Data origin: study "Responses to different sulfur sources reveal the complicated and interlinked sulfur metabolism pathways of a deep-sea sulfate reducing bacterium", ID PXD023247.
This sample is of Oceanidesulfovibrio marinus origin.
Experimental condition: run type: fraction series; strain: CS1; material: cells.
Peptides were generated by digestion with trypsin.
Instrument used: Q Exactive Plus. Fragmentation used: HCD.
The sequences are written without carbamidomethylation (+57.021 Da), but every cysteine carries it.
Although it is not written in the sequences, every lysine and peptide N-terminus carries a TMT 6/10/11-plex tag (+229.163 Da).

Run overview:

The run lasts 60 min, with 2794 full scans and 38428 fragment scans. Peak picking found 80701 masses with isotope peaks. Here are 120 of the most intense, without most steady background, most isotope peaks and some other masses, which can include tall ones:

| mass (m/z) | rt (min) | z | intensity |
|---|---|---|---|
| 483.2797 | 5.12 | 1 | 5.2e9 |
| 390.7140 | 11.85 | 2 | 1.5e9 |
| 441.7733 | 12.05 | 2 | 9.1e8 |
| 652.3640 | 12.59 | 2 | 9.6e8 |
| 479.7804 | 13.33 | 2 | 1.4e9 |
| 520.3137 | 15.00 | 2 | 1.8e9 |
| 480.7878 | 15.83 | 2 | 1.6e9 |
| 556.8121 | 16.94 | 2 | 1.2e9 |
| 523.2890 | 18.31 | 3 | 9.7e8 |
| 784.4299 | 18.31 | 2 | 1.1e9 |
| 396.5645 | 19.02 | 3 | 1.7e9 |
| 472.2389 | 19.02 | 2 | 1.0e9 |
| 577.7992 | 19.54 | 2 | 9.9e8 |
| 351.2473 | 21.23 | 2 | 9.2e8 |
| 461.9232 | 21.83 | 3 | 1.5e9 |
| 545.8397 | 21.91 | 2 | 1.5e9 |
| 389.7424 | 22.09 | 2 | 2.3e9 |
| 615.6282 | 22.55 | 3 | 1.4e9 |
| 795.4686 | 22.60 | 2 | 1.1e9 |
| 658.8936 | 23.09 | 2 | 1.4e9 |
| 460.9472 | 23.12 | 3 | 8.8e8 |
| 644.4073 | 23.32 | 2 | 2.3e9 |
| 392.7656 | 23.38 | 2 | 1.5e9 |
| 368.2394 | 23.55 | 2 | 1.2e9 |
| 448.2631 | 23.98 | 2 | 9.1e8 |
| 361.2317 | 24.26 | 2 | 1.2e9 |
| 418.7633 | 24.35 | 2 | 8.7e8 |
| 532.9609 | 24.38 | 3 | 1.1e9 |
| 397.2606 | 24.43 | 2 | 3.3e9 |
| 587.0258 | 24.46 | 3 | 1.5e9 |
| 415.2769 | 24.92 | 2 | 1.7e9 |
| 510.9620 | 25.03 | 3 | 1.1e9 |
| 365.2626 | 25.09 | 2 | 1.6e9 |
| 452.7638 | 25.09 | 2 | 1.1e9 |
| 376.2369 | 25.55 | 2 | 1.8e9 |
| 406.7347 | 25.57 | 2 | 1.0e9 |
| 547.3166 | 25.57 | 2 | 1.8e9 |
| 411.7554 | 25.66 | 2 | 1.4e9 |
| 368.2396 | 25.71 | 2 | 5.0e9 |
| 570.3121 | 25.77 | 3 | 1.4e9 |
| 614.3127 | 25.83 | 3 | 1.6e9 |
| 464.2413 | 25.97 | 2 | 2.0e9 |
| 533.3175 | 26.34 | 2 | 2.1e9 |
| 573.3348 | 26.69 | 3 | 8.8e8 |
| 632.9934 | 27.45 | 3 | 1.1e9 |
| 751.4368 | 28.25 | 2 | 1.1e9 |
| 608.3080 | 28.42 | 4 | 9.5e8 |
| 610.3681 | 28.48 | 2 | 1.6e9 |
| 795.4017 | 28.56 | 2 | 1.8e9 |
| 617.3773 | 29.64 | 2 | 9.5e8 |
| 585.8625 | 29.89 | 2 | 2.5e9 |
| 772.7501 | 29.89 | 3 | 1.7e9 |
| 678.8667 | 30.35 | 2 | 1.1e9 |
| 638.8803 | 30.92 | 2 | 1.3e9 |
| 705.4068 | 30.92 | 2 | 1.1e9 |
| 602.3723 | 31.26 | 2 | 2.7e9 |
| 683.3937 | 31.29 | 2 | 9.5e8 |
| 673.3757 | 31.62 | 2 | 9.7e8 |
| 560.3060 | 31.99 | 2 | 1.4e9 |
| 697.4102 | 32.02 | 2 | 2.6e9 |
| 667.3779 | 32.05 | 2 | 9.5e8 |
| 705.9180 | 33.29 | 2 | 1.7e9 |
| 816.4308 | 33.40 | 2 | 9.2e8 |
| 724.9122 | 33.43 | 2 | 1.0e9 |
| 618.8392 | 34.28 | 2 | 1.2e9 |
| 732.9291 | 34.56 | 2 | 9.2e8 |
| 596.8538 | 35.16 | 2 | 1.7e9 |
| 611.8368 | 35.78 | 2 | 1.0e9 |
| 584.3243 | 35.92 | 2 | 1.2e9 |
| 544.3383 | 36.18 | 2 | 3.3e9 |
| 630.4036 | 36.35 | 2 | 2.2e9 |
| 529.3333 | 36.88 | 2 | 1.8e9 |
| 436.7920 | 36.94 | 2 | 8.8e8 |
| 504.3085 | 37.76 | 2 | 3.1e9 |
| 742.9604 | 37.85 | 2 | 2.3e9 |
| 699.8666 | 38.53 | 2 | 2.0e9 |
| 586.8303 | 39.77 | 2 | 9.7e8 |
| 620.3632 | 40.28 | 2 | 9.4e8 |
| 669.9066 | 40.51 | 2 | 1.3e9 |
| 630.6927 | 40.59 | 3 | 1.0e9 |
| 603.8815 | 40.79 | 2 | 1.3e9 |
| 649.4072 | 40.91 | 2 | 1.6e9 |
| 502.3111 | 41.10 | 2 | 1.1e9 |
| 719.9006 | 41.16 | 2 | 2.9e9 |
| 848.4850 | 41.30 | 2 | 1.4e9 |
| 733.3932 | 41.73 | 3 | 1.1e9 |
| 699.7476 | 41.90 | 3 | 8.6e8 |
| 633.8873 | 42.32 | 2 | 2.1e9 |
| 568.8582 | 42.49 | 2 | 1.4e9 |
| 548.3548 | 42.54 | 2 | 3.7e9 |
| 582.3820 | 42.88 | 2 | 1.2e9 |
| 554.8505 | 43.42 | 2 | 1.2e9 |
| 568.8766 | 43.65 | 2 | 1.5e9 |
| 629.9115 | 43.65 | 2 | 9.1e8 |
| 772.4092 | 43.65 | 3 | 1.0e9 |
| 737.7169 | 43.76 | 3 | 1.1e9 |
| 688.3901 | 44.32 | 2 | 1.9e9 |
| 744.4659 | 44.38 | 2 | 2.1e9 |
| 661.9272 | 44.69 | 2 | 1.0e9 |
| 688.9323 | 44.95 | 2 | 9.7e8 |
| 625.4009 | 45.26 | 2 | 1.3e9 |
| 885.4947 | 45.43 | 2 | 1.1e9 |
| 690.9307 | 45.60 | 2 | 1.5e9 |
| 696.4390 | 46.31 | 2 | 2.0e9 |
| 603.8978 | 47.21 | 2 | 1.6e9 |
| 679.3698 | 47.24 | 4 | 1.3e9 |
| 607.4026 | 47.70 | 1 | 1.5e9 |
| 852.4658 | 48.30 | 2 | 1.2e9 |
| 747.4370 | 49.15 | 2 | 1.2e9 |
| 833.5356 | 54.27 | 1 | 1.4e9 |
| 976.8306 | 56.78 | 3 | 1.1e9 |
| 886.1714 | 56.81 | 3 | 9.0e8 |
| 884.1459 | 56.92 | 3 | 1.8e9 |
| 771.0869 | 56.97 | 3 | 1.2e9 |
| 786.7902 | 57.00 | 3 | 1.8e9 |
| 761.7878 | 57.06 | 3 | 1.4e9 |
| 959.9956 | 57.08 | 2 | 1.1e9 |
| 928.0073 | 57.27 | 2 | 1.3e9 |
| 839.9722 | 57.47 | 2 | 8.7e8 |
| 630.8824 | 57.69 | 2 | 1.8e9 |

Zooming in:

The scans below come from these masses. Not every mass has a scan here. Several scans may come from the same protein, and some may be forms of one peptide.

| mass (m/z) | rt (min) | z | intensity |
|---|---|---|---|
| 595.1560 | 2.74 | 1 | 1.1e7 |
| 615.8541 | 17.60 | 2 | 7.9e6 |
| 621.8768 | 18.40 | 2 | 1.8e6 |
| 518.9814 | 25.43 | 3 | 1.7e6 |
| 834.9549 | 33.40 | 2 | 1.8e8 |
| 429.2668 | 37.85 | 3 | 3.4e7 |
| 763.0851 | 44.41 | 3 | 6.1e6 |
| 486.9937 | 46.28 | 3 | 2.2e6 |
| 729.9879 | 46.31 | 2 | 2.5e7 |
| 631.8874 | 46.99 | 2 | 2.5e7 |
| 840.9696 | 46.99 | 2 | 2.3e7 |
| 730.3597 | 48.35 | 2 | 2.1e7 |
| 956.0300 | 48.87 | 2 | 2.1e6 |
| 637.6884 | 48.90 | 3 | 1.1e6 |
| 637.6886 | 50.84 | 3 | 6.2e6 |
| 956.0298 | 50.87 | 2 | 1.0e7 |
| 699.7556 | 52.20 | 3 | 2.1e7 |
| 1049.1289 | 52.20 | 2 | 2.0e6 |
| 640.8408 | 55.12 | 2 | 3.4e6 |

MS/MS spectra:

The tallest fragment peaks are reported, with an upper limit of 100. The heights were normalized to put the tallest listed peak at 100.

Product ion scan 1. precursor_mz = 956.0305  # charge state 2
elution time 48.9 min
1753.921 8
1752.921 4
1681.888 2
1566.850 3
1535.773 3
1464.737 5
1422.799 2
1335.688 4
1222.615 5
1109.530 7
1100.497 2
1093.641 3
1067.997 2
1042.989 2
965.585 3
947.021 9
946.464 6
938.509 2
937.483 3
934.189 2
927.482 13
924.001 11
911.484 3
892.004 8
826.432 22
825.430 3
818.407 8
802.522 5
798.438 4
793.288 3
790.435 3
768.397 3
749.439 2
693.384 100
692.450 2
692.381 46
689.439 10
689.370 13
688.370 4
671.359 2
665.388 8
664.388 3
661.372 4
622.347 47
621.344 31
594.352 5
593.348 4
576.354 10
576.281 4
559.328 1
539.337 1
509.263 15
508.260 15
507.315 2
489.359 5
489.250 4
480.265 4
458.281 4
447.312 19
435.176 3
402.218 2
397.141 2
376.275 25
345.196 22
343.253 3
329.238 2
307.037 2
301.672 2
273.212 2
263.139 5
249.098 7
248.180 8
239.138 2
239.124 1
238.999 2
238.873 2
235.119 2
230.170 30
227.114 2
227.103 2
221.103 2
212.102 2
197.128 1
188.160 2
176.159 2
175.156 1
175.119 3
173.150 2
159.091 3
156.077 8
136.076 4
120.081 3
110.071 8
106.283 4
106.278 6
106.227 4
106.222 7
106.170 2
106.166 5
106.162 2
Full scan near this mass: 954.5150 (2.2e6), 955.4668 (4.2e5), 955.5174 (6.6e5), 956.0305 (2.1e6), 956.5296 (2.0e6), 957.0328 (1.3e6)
Suggested sequence: N[Deamidated]GSSIEQYILEAK (99%)
Source protein: HlyC/CorC family transporter (DQK91_20820, A0A6P1ZA33)
Peak assignments:
* 136.08 = imm(Y)
* 230.17 = cleaved tag
* 345.20 = b1
* 376.28 = y1
* 402.22 = b2
* 447.31 = y2
* 489.25 = b3
* 559.33 = y3-NH3
* 576.28 = b4
* 576.35 = y3
* 661.37 = a5
* 671.36 = b5-H2O
* 689.37 = b5
* 689.44 = y4
* 802.52 = y5
* 818.41 = b6
* 946.46 = b7
* 947.02 = precursor-H2O++
* 965.59 = y6
* 1093.64 = y7
* 1109.53 = b8
* 1222.62 = b9
* 1335.69 = b10
* 1422.80 = y10
* 1464.74 = b11
* 1535.77 = b12
* 1566.85 = y12

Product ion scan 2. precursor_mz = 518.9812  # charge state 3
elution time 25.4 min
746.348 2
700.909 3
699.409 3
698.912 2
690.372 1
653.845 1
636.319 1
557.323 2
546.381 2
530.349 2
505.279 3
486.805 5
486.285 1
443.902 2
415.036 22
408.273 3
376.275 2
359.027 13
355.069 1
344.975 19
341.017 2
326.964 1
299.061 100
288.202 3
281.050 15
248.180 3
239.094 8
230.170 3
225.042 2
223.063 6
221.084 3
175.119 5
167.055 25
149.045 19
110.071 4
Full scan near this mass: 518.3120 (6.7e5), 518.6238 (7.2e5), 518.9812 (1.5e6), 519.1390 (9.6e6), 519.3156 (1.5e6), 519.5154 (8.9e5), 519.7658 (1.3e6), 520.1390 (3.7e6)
Suggested sequence: KCFDAVK (90%)
Source protein: Succinate--CoA ligase subunit alpha (sucD, A0ABX6NCH4)
Peak assignments:
* 230.17 = cleaved tag
* 376.28 = y1
* 505.28 = b4++
* 546.38 = y3

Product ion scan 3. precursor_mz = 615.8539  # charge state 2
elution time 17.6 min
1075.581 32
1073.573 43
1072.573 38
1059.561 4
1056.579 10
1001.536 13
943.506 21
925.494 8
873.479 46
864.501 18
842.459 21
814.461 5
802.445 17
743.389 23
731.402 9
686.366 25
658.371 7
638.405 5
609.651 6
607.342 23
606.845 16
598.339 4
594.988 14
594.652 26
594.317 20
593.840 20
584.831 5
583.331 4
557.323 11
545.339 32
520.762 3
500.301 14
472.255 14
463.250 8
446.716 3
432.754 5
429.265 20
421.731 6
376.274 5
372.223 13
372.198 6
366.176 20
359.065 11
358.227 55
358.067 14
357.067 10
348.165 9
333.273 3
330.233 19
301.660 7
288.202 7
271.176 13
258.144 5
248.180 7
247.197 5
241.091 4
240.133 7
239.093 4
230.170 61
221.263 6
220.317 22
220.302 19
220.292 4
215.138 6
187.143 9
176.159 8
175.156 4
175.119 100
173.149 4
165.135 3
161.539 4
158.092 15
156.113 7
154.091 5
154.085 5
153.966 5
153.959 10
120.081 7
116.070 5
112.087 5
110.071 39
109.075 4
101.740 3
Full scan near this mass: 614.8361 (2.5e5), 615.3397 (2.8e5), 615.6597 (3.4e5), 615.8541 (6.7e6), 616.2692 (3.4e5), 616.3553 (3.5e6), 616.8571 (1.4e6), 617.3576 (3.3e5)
Suggested sequence: QAAGEGVTLR (99%)
Source protein: Glycosyltransferase (E8L03_19415, A0ABX6NML0)
Peak assignments:
* 112.09 = imm(R-NH3)
* 158.09 = y1-NH3
* 175.12 = y1
* 187.14 = int TL-CO
* 215.14 = int TL
* 230.17 = cleaved tag
* 240.13 = int GVT-H2O
* 258.14 = int GVT
* 271.18 = y2-NH3
* 288.20 = y2
* 330.23 = a1
* 358.23 = b1
* 372.22 = y3-NH3
* 429.27 = b2
* 500.30 = b3
* 545.34 = y5
* 557.32 = b4
* 606.85 = precursor-H2O++
* 607.34 = precursor-NH3++
* 658.37 = a5
* 686.37 = b5
* 731.40 = y7
* 743.39 = b6
* 802.45 = y8
* 814.46 = a7
* 842.46 = b7
* 873.48 = y9
* 925.49 = b8-H2O
* 943.51 = b8
* 1056.58 = b9

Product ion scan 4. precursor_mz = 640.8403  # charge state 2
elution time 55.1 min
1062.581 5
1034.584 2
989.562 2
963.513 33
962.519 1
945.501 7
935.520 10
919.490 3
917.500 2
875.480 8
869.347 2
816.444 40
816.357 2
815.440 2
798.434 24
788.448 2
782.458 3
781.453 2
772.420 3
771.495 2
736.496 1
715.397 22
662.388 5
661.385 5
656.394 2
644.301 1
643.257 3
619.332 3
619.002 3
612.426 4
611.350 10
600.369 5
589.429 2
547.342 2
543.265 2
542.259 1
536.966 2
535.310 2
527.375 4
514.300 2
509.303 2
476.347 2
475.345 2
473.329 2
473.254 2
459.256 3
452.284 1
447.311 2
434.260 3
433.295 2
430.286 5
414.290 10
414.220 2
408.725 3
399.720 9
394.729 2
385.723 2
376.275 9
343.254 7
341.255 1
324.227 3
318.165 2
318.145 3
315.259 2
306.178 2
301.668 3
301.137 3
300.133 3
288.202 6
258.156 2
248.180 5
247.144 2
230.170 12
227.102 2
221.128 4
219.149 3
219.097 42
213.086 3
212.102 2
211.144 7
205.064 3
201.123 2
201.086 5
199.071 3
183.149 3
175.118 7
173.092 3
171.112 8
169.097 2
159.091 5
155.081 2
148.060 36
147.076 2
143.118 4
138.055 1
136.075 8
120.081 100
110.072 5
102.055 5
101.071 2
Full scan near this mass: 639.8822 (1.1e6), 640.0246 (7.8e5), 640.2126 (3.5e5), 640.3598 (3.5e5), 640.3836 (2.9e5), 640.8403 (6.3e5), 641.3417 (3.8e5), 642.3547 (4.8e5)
Suggested sequence: LAWDTFVAE (99%)
Source protein: Glycosyltransferase (E8L03_19415, A0ABX6NML0)
Peak assignments:
* 102.06 = imm(E)
* 120.08 = imm(F)
* 143.12 = int VA-CO
* 148.06 = y1
* 159.09 = imm(W)
* 171.11 = int VA
* 201.09 = y2-H2O
* 219.10 = y2
* 219.15 = int FV-CO
* 230.17 = cleaved tag
* 247.14 = int FV
* 315.26 = a1
* 318.17 = y3
* 343.25 = b1
* 414.29 = b2
* 600.37 = b3
* 715.40 = b4
* 788.45 = a5
* 798.43 = b5-H2O
* 816.44 = b5
* 935.52 = a6
* 945.50 = b6-H2O
* 963.51 = b6
* 1034.58 = a7
* 1062.58 = b7
Likely also present: GFLNVDIM[Oxidation]GLPPELR, charge 3, m/z 639.36; its peaks: y1 175.12, y2 288.20, b2 434.26, y4 514.30, b3 547.34, y5 611.35, b4 661.39, y7 781.45, b6 875.48

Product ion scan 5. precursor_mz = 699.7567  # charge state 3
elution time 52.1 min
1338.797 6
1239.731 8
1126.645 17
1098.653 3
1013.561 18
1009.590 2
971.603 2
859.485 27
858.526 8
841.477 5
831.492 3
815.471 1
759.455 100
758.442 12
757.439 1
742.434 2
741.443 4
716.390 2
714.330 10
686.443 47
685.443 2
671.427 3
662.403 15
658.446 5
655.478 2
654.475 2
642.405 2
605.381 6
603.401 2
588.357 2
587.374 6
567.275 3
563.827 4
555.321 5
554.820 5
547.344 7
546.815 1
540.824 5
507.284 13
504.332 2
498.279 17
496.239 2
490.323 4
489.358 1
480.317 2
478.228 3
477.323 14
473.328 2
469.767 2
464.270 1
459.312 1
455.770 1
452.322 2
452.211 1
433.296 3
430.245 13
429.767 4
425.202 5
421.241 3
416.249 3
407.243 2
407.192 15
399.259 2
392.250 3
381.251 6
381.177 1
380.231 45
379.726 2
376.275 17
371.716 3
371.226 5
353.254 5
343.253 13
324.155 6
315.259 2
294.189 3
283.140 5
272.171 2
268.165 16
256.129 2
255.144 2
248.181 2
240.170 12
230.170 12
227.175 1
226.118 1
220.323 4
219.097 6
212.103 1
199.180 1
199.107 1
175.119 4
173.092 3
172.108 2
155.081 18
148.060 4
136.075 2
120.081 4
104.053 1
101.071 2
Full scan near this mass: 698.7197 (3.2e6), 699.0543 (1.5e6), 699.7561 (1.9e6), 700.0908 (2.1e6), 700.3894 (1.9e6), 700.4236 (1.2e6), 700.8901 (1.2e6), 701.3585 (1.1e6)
Suggested sequence: LFGPNTPGLIVPGQTK (50%); LFGPNTPGIIVPGQTK (50%)
Mass alone cannot separate the I and L versions.
Source protein: Succinate--CoA ligase subunit alpha (sucD, A0ABX6NCH4)
Peak assignments (best match):
* 101.07 = imm(Q)
* 120.08 = imm(F)
* 155.08 = int GP
* 199.11 = int TP
* 199.18 = int LI-CO
* 212.10 = int PN
* 227.18 = int LI
* 230.17 = cleaved tag
* 256.13 = int TPG
* 268.17 = int PGL
* 283.14 = int PGQ
* 294.19 = y3-H2O++
* 315.26 = a1
* 343.25 = b1
* 371.23 = y5-H2O++
* 371.72 = y5-NH3++
* 376.28 = y1
* 380.23 = y5++
* 381.25 = int PGLI
* 429.77 = y6++
* 459.31 = y2-H2O
* 477.32 = y2
* 480.32 = int PGLIV
* 490.32 = b2
* 547.34 = b3
* 587.37 = y3-H2O
* 588.36 = y3-NH3
* 605.38 = y3
* 662.40 = y4
* 741.44 = y5-H2O
* 742.43 = y5-NH3
* 758.44 = b5
* 759.46 = y5
* 831.49 = a6
* 841.48 = b6-H2O
* 858.53 = y6
* 859.49 = b6
* 971.60 = y7
* 1013.56 = b8
* 1098.65 = a9
* 1126.65 = b9
* 1239.73 = b10
* 1338.80 = b11

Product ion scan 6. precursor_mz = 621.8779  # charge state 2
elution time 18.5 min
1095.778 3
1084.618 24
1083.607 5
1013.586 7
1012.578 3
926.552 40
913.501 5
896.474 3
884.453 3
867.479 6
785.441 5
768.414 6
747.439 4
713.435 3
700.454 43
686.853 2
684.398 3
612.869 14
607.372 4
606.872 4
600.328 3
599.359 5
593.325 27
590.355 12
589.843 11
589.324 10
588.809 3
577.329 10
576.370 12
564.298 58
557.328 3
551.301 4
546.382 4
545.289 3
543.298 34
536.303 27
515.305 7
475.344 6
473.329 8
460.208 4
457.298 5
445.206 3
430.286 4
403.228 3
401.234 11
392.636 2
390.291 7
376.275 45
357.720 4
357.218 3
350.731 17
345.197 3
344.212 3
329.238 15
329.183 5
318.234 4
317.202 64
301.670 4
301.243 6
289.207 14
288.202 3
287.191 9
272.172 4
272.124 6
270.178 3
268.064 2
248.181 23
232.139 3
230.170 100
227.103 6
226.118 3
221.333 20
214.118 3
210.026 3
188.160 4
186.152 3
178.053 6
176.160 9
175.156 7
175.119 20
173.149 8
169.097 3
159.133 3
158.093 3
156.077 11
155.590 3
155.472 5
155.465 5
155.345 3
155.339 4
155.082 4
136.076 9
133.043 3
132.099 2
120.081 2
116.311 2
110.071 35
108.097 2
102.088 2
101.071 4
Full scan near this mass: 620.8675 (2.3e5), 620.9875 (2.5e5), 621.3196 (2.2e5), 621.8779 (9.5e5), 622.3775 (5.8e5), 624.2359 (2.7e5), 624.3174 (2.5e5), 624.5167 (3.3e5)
Suggested sequence: SPEPGAVK (90%)
Source protein: Glycosyltransferase (E8L03_19415, A0ABX6NML0)
Peak assignments:
* 226.12 = int PGA
* 230.17 = cleaved tag
* 289.21 = a1
* 317.20 = b1
* 350.73 = y5++
* 376.28 = y1
* 475.34 = y2
* 515.31 = a3
* 543.30 = b3
* 546.38 = y3
* 612.87 = precursor-H2O++
* 700.45 = y5
* 768.41 = b6
* 867.48 = b7
* 926.55 = y7

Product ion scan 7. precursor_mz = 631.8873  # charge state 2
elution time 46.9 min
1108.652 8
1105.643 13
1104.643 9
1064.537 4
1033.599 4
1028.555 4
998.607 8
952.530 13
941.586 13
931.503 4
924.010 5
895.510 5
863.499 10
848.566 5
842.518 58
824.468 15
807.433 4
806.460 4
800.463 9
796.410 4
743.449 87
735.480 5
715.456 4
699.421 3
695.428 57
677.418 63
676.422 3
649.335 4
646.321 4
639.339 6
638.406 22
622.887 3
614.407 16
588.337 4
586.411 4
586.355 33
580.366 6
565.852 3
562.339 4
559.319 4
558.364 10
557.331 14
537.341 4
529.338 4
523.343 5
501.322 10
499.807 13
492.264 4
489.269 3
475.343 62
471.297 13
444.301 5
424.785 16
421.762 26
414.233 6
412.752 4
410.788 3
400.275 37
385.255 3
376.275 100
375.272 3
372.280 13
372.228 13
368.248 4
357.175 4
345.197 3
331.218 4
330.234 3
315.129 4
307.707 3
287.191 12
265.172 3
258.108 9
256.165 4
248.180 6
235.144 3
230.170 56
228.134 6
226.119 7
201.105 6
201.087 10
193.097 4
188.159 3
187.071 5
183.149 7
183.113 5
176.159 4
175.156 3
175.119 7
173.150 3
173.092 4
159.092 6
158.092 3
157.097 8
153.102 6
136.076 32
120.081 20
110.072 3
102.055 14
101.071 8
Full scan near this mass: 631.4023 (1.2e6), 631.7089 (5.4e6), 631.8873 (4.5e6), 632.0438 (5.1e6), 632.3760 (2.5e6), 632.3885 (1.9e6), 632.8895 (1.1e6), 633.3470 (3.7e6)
Suggested sequence: GLWPGFK (99%)
Source protein: Succinate--CoA ligase subunit alpha (sucD, A0ABX6NCH4)
Peak assignments:
* 120.08 = imm(F)
* 159.09 = imm(W)
* 230.17 = cleaved tag
* 287.19 = b1
* 372.28 = a2
* 376.28 = y1
* 400.28 = b2
* 523.34 = y2
* 558.36 = a3
* 580.37 = y3
* 586.36 = b3
* 677.42 = y4
* 863.50 = y5
Likely also present: TIGLEVVGAEGYVK, charge 3, m/z 631.71; its peaks: b2 444.30, y2 475.34, b3 501.32, b4 614.41, y3 638.41, y4 695.43, b5 743.45, y5 824.47, b6 842.52, y6 895.51, b7 941.59, y7 952.53, b8 998.61

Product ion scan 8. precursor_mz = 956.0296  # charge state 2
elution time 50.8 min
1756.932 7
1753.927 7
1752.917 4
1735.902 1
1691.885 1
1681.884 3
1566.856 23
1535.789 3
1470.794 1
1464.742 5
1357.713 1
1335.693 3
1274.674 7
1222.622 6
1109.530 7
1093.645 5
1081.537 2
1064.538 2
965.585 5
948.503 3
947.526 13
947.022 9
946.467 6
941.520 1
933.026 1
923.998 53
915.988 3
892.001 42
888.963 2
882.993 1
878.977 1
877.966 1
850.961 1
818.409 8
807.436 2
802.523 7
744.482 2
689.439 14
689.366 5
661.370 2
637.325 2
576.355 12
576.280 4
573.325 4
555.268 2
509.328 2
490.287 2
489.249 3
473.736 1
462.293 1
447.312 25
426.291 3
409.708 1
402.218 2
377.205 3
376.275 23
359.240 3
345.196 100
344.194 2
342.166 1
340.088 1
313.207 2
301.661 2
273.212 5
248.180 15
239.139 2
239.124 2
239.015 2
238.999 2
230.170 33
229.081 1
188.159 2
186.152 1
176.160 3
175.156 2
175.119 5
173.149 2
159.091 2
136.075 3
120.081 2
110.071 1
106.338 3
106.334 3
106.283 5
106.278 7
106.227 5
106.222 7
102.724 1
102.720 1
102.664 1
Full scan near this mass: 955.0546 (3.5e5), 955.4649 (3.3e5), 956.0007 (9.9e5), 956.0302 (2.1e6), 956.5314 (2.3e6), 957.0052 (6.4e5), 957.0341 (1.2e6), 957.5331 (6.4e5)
The same precursor as scan 1, but 2 min later. Recurring here: that scan's y1, y2, y3, y4, y5, y6, y7 and y12.
Suggested sequence: N[Deamidated]GSSIEQYILEAK (99%)
Source protein: HlyC/CorC family transporter (DQK91_20820, A0A6P1ZA33)
Peak assignments:
* 136.08 = imm(Y)
* 230.17 = cleaved tag
* 345.20 = b1
* 376.28 = y1
* 402.22 = b2
* 447.31 = y2
* 489.25 = b3
* 576.28 = b4
* 576.36 = y3
* 661.37 = a5
* 689.37 = b5
* 689.44 = y4
* 802.52 = y5
* 818.41 = b6
* 946.47 = b7
* 947.02 = precursor-H2O++
* 947.53 = precursor-H2O++ M+1
* 965.59 = y6
* 1081.54 = a8
* 1093.65 = y7
* 1109.53 = b8
* 1222.62 = b9
* 1335.69 = b10
* 1464.74 = b11
* 1535.79 = b12
* 1566.86 = y12

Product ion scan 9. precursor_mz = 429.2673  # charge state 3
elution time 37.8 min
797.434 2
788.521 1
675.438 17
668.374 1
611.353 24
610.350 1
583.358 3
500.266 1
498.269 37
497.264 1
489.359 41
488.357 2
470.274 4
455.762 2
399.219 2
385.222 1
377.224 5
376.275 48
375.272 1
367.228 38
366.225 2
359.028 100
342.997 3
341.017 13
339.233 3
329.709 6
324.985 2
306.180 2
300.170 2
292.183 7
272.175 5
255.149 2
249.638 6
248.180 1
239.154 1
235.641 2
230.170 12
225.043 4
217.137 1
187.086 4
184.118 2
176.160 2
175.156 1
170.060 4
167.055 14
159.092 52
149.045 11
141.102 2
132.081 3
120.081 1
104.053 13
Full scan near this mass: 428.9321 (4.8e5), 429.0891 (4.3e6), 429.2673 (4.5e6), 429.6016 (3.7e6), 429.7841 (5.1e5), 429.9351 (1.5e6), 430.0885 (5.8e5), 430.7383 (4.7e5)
Suggested sequence: unassigned

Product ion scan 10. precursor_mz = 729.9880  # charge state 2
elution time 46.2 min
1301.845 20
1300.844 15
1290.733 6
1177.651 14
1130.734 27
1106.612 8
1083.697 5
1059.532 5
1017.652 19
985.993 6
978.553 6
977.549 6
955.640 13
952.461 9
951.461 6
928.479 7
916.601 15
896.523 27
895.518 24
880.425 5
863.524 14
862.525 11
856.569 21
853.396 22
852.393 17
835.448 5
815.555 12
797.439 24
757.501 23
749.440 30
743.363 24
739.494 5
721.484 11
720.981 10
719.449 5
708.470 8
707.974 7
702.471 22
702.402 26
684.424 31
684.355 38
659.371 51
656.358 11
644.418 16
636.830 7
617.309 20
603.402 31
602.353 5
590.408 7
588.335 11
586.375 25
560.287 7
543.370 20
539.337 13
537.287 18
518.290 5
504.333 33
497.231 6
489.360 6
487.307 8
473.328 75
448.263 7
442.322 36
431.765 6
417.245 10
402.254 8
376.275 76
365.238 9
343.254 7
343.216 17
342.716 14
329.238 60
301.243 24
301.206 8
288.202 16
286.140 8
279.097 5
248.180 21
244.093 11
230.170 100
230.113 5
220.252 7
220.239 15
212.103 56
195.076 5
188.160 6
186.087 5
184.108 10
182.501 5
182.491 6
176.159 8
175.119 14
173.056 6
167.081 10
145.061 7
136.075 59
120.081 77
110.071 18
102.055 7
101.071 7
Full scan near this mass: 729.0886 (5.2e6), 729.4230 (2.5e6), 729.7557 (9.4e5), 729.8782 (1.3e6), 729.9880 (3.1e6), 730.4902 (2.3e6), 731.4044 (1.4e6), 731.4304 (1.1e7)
Suggested sequence: VLTTLVVQK (99%)
Source protein: Peptidyl-prolyl cis-trans isomerase (DQK91_06710, A0A6P1ZK03)
Peak assignments:
* 101.07 = imm(Q)
* 230.17 = cleaved tag
* 301.24 = a1
* 329.24 = b1
* 376.28 = y1
* 442.32 = b2
* 487.31 = y2-NH3
* 504.33 = y2
* 543.37 = b3
* 586.38 = y3-NH3
* 603.40 = y3
* 644.42 = b4
* 702.47 = y4
* 720.98 = precursor-H2O++
* 721.48 = precursor-H2O++ M+1
* 739.49 = b5-H2O
* 757.50 = b5
* 815.56 = y5
* 856.57 = b6
* 916.60 = y6
* 955.64 = b7
* 1017.65 = y7
* 1083.70 = b8
* 1130.73 = y8

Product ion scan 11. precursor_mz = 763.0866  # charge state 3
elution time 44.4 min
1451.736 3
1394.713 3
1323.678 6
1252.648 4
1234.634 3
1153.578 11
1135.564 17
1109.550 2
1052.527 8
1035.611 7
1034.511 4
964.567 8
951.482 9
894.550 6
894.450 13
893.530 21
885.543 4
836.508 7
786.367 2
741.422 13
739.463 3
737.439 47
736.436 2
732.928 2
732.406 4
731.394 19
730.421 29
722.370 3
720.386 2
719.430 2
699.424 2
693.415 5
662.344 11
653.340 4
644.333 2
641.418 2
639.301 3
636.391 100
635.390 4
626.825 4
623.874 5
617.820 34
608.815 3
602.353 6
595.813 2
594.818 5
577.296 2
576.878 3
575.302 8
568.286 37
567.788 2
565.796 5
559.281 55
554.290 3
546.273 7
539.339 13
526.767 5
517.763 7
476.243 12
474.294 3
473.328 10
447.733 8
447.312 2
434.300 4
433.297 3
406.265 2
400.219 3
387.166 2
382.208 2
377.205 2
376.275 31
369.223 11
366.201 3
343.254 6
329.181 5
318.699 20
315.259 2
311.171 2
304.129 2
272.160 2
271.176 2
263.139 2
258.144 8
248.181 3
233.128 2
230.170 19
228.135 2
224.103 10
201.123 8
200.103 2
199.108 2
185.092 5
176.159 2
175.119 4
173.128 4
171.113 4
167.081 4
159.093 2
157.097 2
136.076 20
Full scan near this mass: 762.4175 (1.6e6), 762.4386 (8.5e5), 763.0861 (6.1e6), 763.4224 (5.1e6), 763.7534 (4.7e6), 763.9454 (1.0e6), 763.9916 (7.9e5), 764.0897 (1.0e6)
Suggested sequence: LMQEYGTTVAAGVTPYK (99%)
Source protein: Succinate--CoA ligase subunit alpha (sucD, A0ABX6NCH4)
Peak assignments:
* 136.08 = imm(Y)
* 157.10 = int GV
* 171.11 = int VA
* 173.13 = int TV-CO
* 199.11 = int TP
* 200.10 = int AAG
* 201.12 = int TV
* 228.14 = int AGV
* 230.17 = cleaved tag
* 258.14 = int GVT
* 272.16 = int TVA
* 315.26 = a1
* 318.70 = y3++
* 329.18 = int AGVT
* 343.25 = b1
* 369.22 = y4++
* 376.28 = y1
* 474.29 = b2
* 539.34 = y2
* 602.35 = b3
* 636.39 = y3
* 719.43 = y4-H2O
* 731.39 = b4
* 737.44 = y4
* 836.51 = y5
* 893.53 = y6
* 894.45 = b5
* 951.48 = b6
* 964.57 = y7
* 1034.51 = b7-H2O
* 1035.61 = y8
* 1052.53 = b7
* 1135.56 = b8-H2O
* 1153.58 = b8
* 1234.63 = b9-H2O
* 1252.65 = b9
* 1323.68 = b10
* 1394.71 = b11
* 1451.74 = b12

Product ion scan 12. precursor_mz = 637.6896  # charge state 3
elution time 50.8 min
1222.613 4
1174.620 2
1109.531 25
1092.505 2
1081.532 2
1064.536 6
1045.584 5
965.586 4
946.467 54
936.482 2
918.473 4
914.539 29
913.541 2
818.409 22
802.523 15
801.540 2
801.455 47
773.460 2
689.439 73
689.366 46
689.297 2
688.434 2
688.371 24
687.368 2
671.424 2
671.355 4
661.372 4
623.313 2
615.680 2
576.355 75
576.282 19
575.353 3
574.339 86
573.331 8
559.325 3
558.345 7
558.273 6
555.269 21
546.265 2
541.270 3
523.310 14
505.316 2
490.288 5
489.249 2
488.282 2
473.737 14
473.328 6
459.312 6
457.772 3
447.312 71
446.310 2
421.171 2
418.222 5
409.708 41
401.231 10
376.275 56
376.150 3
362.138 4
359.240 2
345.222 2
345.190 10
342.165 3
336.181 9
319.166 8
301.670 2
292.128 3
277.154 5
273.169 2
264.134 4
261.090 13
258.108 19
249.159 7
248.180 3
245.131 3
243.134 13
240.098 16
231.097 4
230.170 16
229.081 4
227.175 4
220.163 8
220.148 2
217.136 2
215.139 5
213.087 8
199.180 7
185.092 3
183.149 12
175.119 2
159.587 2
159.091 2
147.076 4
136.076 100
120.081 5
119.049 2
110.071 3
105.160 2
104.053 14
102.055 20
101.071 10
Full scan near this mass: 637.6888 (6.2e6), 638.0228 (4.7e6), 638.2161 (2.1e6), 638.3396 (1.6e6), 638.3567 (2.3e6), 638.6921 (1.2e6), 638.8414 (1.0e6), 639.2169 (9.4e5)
Same neutral mass as scan 1, in a different charge state, but 2 min later. The peaks in common include that scan's b8, b9, y1, y2, y3, y4, y5 and y6.
Suggested sequence: N[Deamidated]GSSIEQYILEAK (95%)
Source protein: HlyC/CorC family transporter (DQK91_20820, A0A6P1ZA33)
Peak assignments:
* 101.07 = imm(Q)
* 102.06 = imm(E)
* 136.08 = imm(Y)
* 199.18 = int IL-CO
* 215.14 = int IE-CO
* 227.18 = int IL
* 230.17 = cleaved tag
* 240.10 = int EQ-H2O
* 243.13 = int IE
* 249.16 = int YI-CO
* 258.11 = int EQ
* 264.13 = int QY-CO
* 277.15 = int YI
* 292.13 = int QY
* 345.22 = y4++
* 376.28 = y1
* 421.17 = int EQY
* 447.31 = y2
* 489.25 = b3
* 558.27 = b4-H2O
* 558.35 = y3-H2O
* 559.33 = y3-NH3
* 576.28 = b4
* 576.36 = y3
* 661.37 = a5
* 671.36 = b5-H2O
* 671.42 = y4-H2O
* 689.37 = b5
* 689.44 = y4
* 802.52 = y5
* 818.41 = b6
* 918.47 = a7
* 946.47 = b7
* 965.59 = y6
* 1081.53 = a8
* 1092.51 = b8-NH3
* 1109.53 = b8
* 1222.61 = b9

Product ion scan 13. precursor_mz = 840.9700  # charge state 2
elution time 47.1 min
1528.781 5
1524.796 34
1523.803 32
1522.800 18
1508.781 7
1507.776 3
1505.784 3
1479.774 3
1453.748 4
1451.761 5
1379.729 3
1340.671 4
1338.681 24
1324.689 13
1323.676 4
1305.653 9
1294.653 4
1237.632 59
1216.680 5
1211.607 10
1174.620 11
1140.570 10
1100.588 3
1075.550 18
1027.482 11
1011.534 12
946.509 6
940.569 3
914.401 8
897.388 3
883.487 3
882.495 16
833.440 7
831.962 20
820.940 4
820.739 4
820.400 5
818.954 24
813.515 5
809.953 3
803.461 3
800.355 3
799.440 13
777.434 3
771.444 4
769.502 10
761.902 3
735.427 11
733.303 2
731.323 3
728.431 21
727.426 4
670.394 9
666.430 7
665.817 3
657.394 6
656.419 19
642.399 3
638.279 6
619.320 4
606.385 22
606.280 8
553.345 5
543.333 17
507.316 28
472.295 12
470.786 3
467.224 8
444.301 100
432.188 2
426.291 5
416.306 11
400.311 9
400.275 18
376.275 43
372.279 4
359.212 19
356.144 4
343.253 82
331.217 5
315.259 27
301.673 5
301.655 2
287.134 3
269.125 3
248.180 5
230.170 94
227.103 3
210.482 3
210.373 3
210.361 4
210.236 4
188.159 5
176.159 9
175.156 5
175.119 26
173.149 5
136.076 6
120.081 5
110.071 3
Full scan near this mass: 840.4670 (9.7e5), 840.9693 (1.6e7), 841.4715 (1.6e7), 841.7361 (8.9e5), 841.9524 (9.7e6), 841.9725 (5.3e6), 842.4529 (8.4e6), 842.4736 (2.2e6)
Suggested sequence: LTPEEFEVMK (99%)
Source protein: Response regulator (DQK91_14390, A0A6P1ZDE0)
Peak assignments:
* 120.08 = imm(F)
* 227.10 = int PE
* 230.17 = cleaved tag
* 315.26 = a1
* 343.25 = b1
* 356.14 = int PEE
* 376.28 = y1
* 416.31 = a2
* 426.29 = b2-H2O
* 444.30 = b2
* 507.32 = y2
* 606.39 = y3
* 619.32 = y8++
* 642.40 = a4
* 670.39 = b4
* 731.32 = int PEEFEV
* 735.43 = y4
* 771.44 = a5
* 799.44 = b5
* 831.96 = precursor-H2O++
* 882.50 = y5
* 946.51 = b6
* 1011.53 = y6
* 1075.55 = b7
* 1140.57 = y7
* 1174.62 = b8
* 1237.63 = y8
* 1305.65 = b9
* 1338.68 = y9
Likely also present: ELAIINGFEYER, charge 2, m/z 841.95; its peaks: y1 175.12, y3 467.22, b2 472.30, b3 543.33, b4 656.42, b5 769.50, y6 800.36, y7 914.40, b7 940.57, y8 1027.48, y10 1211.61, b9 1216.68, y11 1324.69, b11 1508.78

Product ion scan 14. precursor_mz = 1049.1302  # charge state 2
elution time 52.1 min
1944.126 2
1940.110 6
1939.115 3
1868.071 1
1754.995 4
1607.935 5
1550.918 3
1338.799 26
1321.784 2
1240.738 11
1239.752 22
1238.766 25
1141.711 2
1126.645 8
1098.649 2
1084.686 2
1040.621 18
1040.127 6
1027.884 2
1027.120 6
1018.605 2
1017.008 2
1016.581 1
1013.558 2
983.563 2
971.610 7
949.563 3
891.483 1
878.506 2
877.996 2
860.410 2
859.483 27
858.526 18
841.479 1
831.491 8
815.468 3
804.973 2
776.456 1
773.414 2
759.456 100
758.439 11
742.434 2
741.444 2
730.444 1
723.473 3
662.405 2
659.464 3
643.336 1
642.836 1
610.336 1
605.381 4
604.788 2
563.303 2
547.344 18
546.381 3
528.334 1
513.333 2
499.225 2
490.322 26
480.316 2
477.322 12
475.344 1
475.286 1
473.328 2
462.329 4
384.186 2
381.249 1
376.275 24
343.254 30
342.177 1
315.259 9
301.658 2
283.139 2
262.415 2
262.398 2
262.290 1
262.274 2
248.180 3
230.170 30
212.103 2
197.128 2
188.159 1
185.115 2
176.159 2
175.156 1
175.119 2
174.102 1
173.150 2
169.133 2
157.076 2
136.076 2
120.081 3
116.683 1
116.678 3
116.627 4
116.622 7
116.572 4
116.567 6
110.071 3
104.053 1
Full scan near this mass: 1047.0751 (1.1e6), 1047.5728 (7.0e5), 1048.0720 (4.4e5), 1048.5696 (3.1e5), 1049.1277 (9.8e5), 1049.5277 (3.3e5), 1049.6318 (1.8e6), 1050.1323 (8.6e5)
Suggested sequence: LFGPNTPGLIVPGQTK (50%); LFGPNTPGIIVPGQTK (50%)
Mass alone cannot separate the I and L versions.
Source protein: Succinate--CoA ligase subunit alpha (sucD, A0ABX6NCH4)
Peak assignments (best match):
* 120.08 = imm(F)
* 169.13 = int VP-CO
* 197.13 = int VP
* 212.10 = int PN
* 230.17 = cleaved tag
* 283.14 = int PGQ
* 315.26 = a1
* 343.25 = b1
* 376.28 = y1
* 381.25 = int PGLI
* 384.19 = int PGQT
* 462.33 = a2
* 477.32 = y2
* 480.32 = int PGLIV
* 490.32 = b2
* 547.34 = b3
* 605.38 = y3
* 662.41 = y4
* 730.44 = a5
* 741.44 = y5-H2O
* 742.43 = y5-NH3
* 758.44 = b5
* 759.46 = y5
* 831.49 = a6
* 841.48 = b6-H2O
* 858.53 = y6
* 859.48 = b6
* 878.00 = y15++
* 971.61 = y7
* 1013.56 = b8
* 1040.13 = precursor-H2O++
* 1040.62 = precursor-NH3++
* 1084.69 = y8
* 1098.65 = a9
* 1126.65 = b9
* 1141.71 = y9
* 1238.77 = y10
* 1321.78 = b11-NH3
* 1338.80 = b11
* 1550.92 = y13
* 1607.94 = y14
* 1755.00 = y15

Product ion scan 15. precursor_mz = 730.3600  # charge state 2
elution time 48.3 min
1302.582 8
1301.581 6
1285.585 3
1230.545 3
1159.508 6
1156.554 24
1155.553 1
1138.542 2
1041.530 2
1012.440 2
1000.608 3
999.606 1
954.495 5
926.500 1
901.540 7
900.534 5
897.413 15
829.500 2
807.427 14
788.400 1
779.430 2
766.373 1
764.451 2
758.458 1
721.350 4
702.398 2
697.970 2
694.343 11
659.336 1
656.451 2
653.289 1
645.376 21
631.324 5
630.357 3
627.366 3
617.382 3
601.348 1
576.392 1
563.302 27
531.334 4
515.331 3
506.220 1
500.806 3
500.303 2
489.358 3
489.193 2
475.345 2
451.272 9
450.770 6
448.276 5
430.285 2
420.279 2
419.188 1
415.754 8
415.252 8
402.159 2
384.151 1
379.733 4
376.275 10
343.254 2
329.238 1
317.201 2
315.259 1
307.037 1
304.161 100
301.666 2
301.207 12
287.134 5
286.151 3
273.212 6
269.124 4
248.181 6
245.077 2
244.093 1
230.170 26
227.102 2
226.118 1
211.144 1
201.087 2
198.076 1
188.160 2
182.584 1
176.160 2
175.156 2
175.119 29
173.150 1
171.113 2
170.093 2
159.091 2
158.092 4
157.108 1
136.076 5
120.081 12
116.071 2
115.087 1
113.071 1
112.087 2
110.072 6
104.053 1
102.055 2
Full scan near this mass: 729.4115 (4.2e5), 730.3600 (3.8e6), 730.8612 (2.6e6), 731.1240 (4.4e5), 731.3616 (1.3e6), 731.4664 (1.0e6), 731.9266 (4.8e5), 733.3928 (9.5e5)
Suggested sequence: AFDMLFSDER (99%)
Source protein: Succinate--CoA ligase subunit alpha (sucD, A0ABX6NCH4)
Peak assignments:
* 102.06 = imm(E)
* 104.05 = imm(M)
* 112.09 = imm(R-NH3)
* 120.08 = imm(F)
* 157.11 = y1-H2O
* 158.09 = y1-NH3
* 175.12 = y1
* 230.17 = cleaved tag
* 245.08 = int DE
* 273.21 = a1
* 286.15 = y2-H2O
* 287.13 = y2-NH3
* 301.21 = b1
* 304.16 = y2
* 402.16 = y3-NH3
* 419.19 = y3
* 420.28 = a2
* 448.28 = b2
* 489.19 = y4-NH3
* 506.22 = y4
* 563.30 = b3
* 653.29 = y5
* 694.34 = b4
* 721.35 = precursor-H2O++
* 766.37 = y6
* 779.43 = a5
* 807.43 = b5
* 897.41 = y7
* 926.50 = a6
* 954.50 = b6
* 1012.44 = y8
* 1041.53 = b7
* 1138.54 = b8-H2O
* 1156.55 = b8
* 1159.51 = y9
* 1285.59 = b9

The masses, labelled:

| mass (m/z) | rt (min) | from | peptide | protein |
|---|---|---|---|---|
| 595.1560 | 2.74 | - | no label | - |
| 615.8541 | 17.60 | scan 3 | QAAGEGVTLR | Glycosyltransferase (A0ABX6NML0) |
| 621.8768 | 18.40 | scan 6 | SPEPGAVK | Glycosyltransferase (A0ABX6NML0) |
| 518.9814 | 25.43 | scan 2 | KCFDAVK | sucD |
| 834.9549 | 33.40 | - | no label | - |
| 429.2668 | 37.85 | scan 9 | no label | - |
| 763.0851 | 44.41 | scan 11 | LMQEYGTTVAAGVTPYK | sucD |
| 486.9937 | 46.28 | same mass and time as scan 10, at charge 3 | VLTTLVVQK | Peptidyl-prolyl cis-trans isomerase (A0A6P1ZK03) |
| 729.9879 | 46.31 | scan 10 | VLTTLVVQK | Peptidyl-prolyl cis-trans isomerase (A0A6P1ZK03) |
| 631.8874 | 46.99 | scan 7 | GLWPGFK | sucD |
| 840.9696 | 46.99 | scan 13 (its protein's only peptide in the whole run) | LTPEEFEVMK | Response regulator (A0A6P1ZDE0) (rests on one peptide) |
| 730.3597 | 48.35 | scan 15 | AFDMLFSDER | sucD |
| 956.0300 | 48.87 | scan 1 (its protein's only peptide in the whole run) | N[Deamidated]GSSIEQYILEAK | HlyC/CorC family transporter (A0A6P1ZA33) (rests on one peptide) |
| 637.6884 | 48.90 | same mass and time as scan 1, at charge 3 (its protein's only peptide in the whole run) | N[Deamidated]GSSIEQYILEAK | HlyC/CorC family transporter (A0A6P1ZA33) (rests on one peptide) |
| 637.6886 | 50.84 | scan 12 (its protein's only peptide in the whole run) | N[Deamidated]GSSIEQYILEAK | HlyC/CorC family transporter (A0A6P1ZA33) (rests on one peptide) |
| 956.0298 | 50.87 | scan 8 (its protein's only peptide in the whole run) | N[Deamidated]GSSIEQYILEAK | HlyC/CorC family transporter (A0A6P1ZA33) (rests on one peptide) |
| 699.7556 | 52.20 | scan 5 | LFGPNTPGLIVPGQTK (I or L uncertain) | sucD |
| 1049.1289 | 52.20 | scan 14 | LFGPNTPGLIVPGQTK (I or L uncertain) | sucD |
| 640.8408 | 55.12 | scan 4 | LAWDTFVAE | Glycosyltransferase (A0ABX6NML0) |

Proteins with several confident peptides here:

- Scans 2, 5, 7, 11, 14 and 15: 5 peptides of Succinate--CoA ligase subunit alpha (sucD, A0ABX6NCH4). These scans cover residues 177-183, 188-194, 306-315, 456-472 and 549-564 of its 720 residues.
- Scans 3, 4 and 6: 3 peptides of Glycosyltransferase (E8L03_19415, A0ABX6NML0). These scans cover residues 14-21, 58-67 and 266-274 of its 274 residues.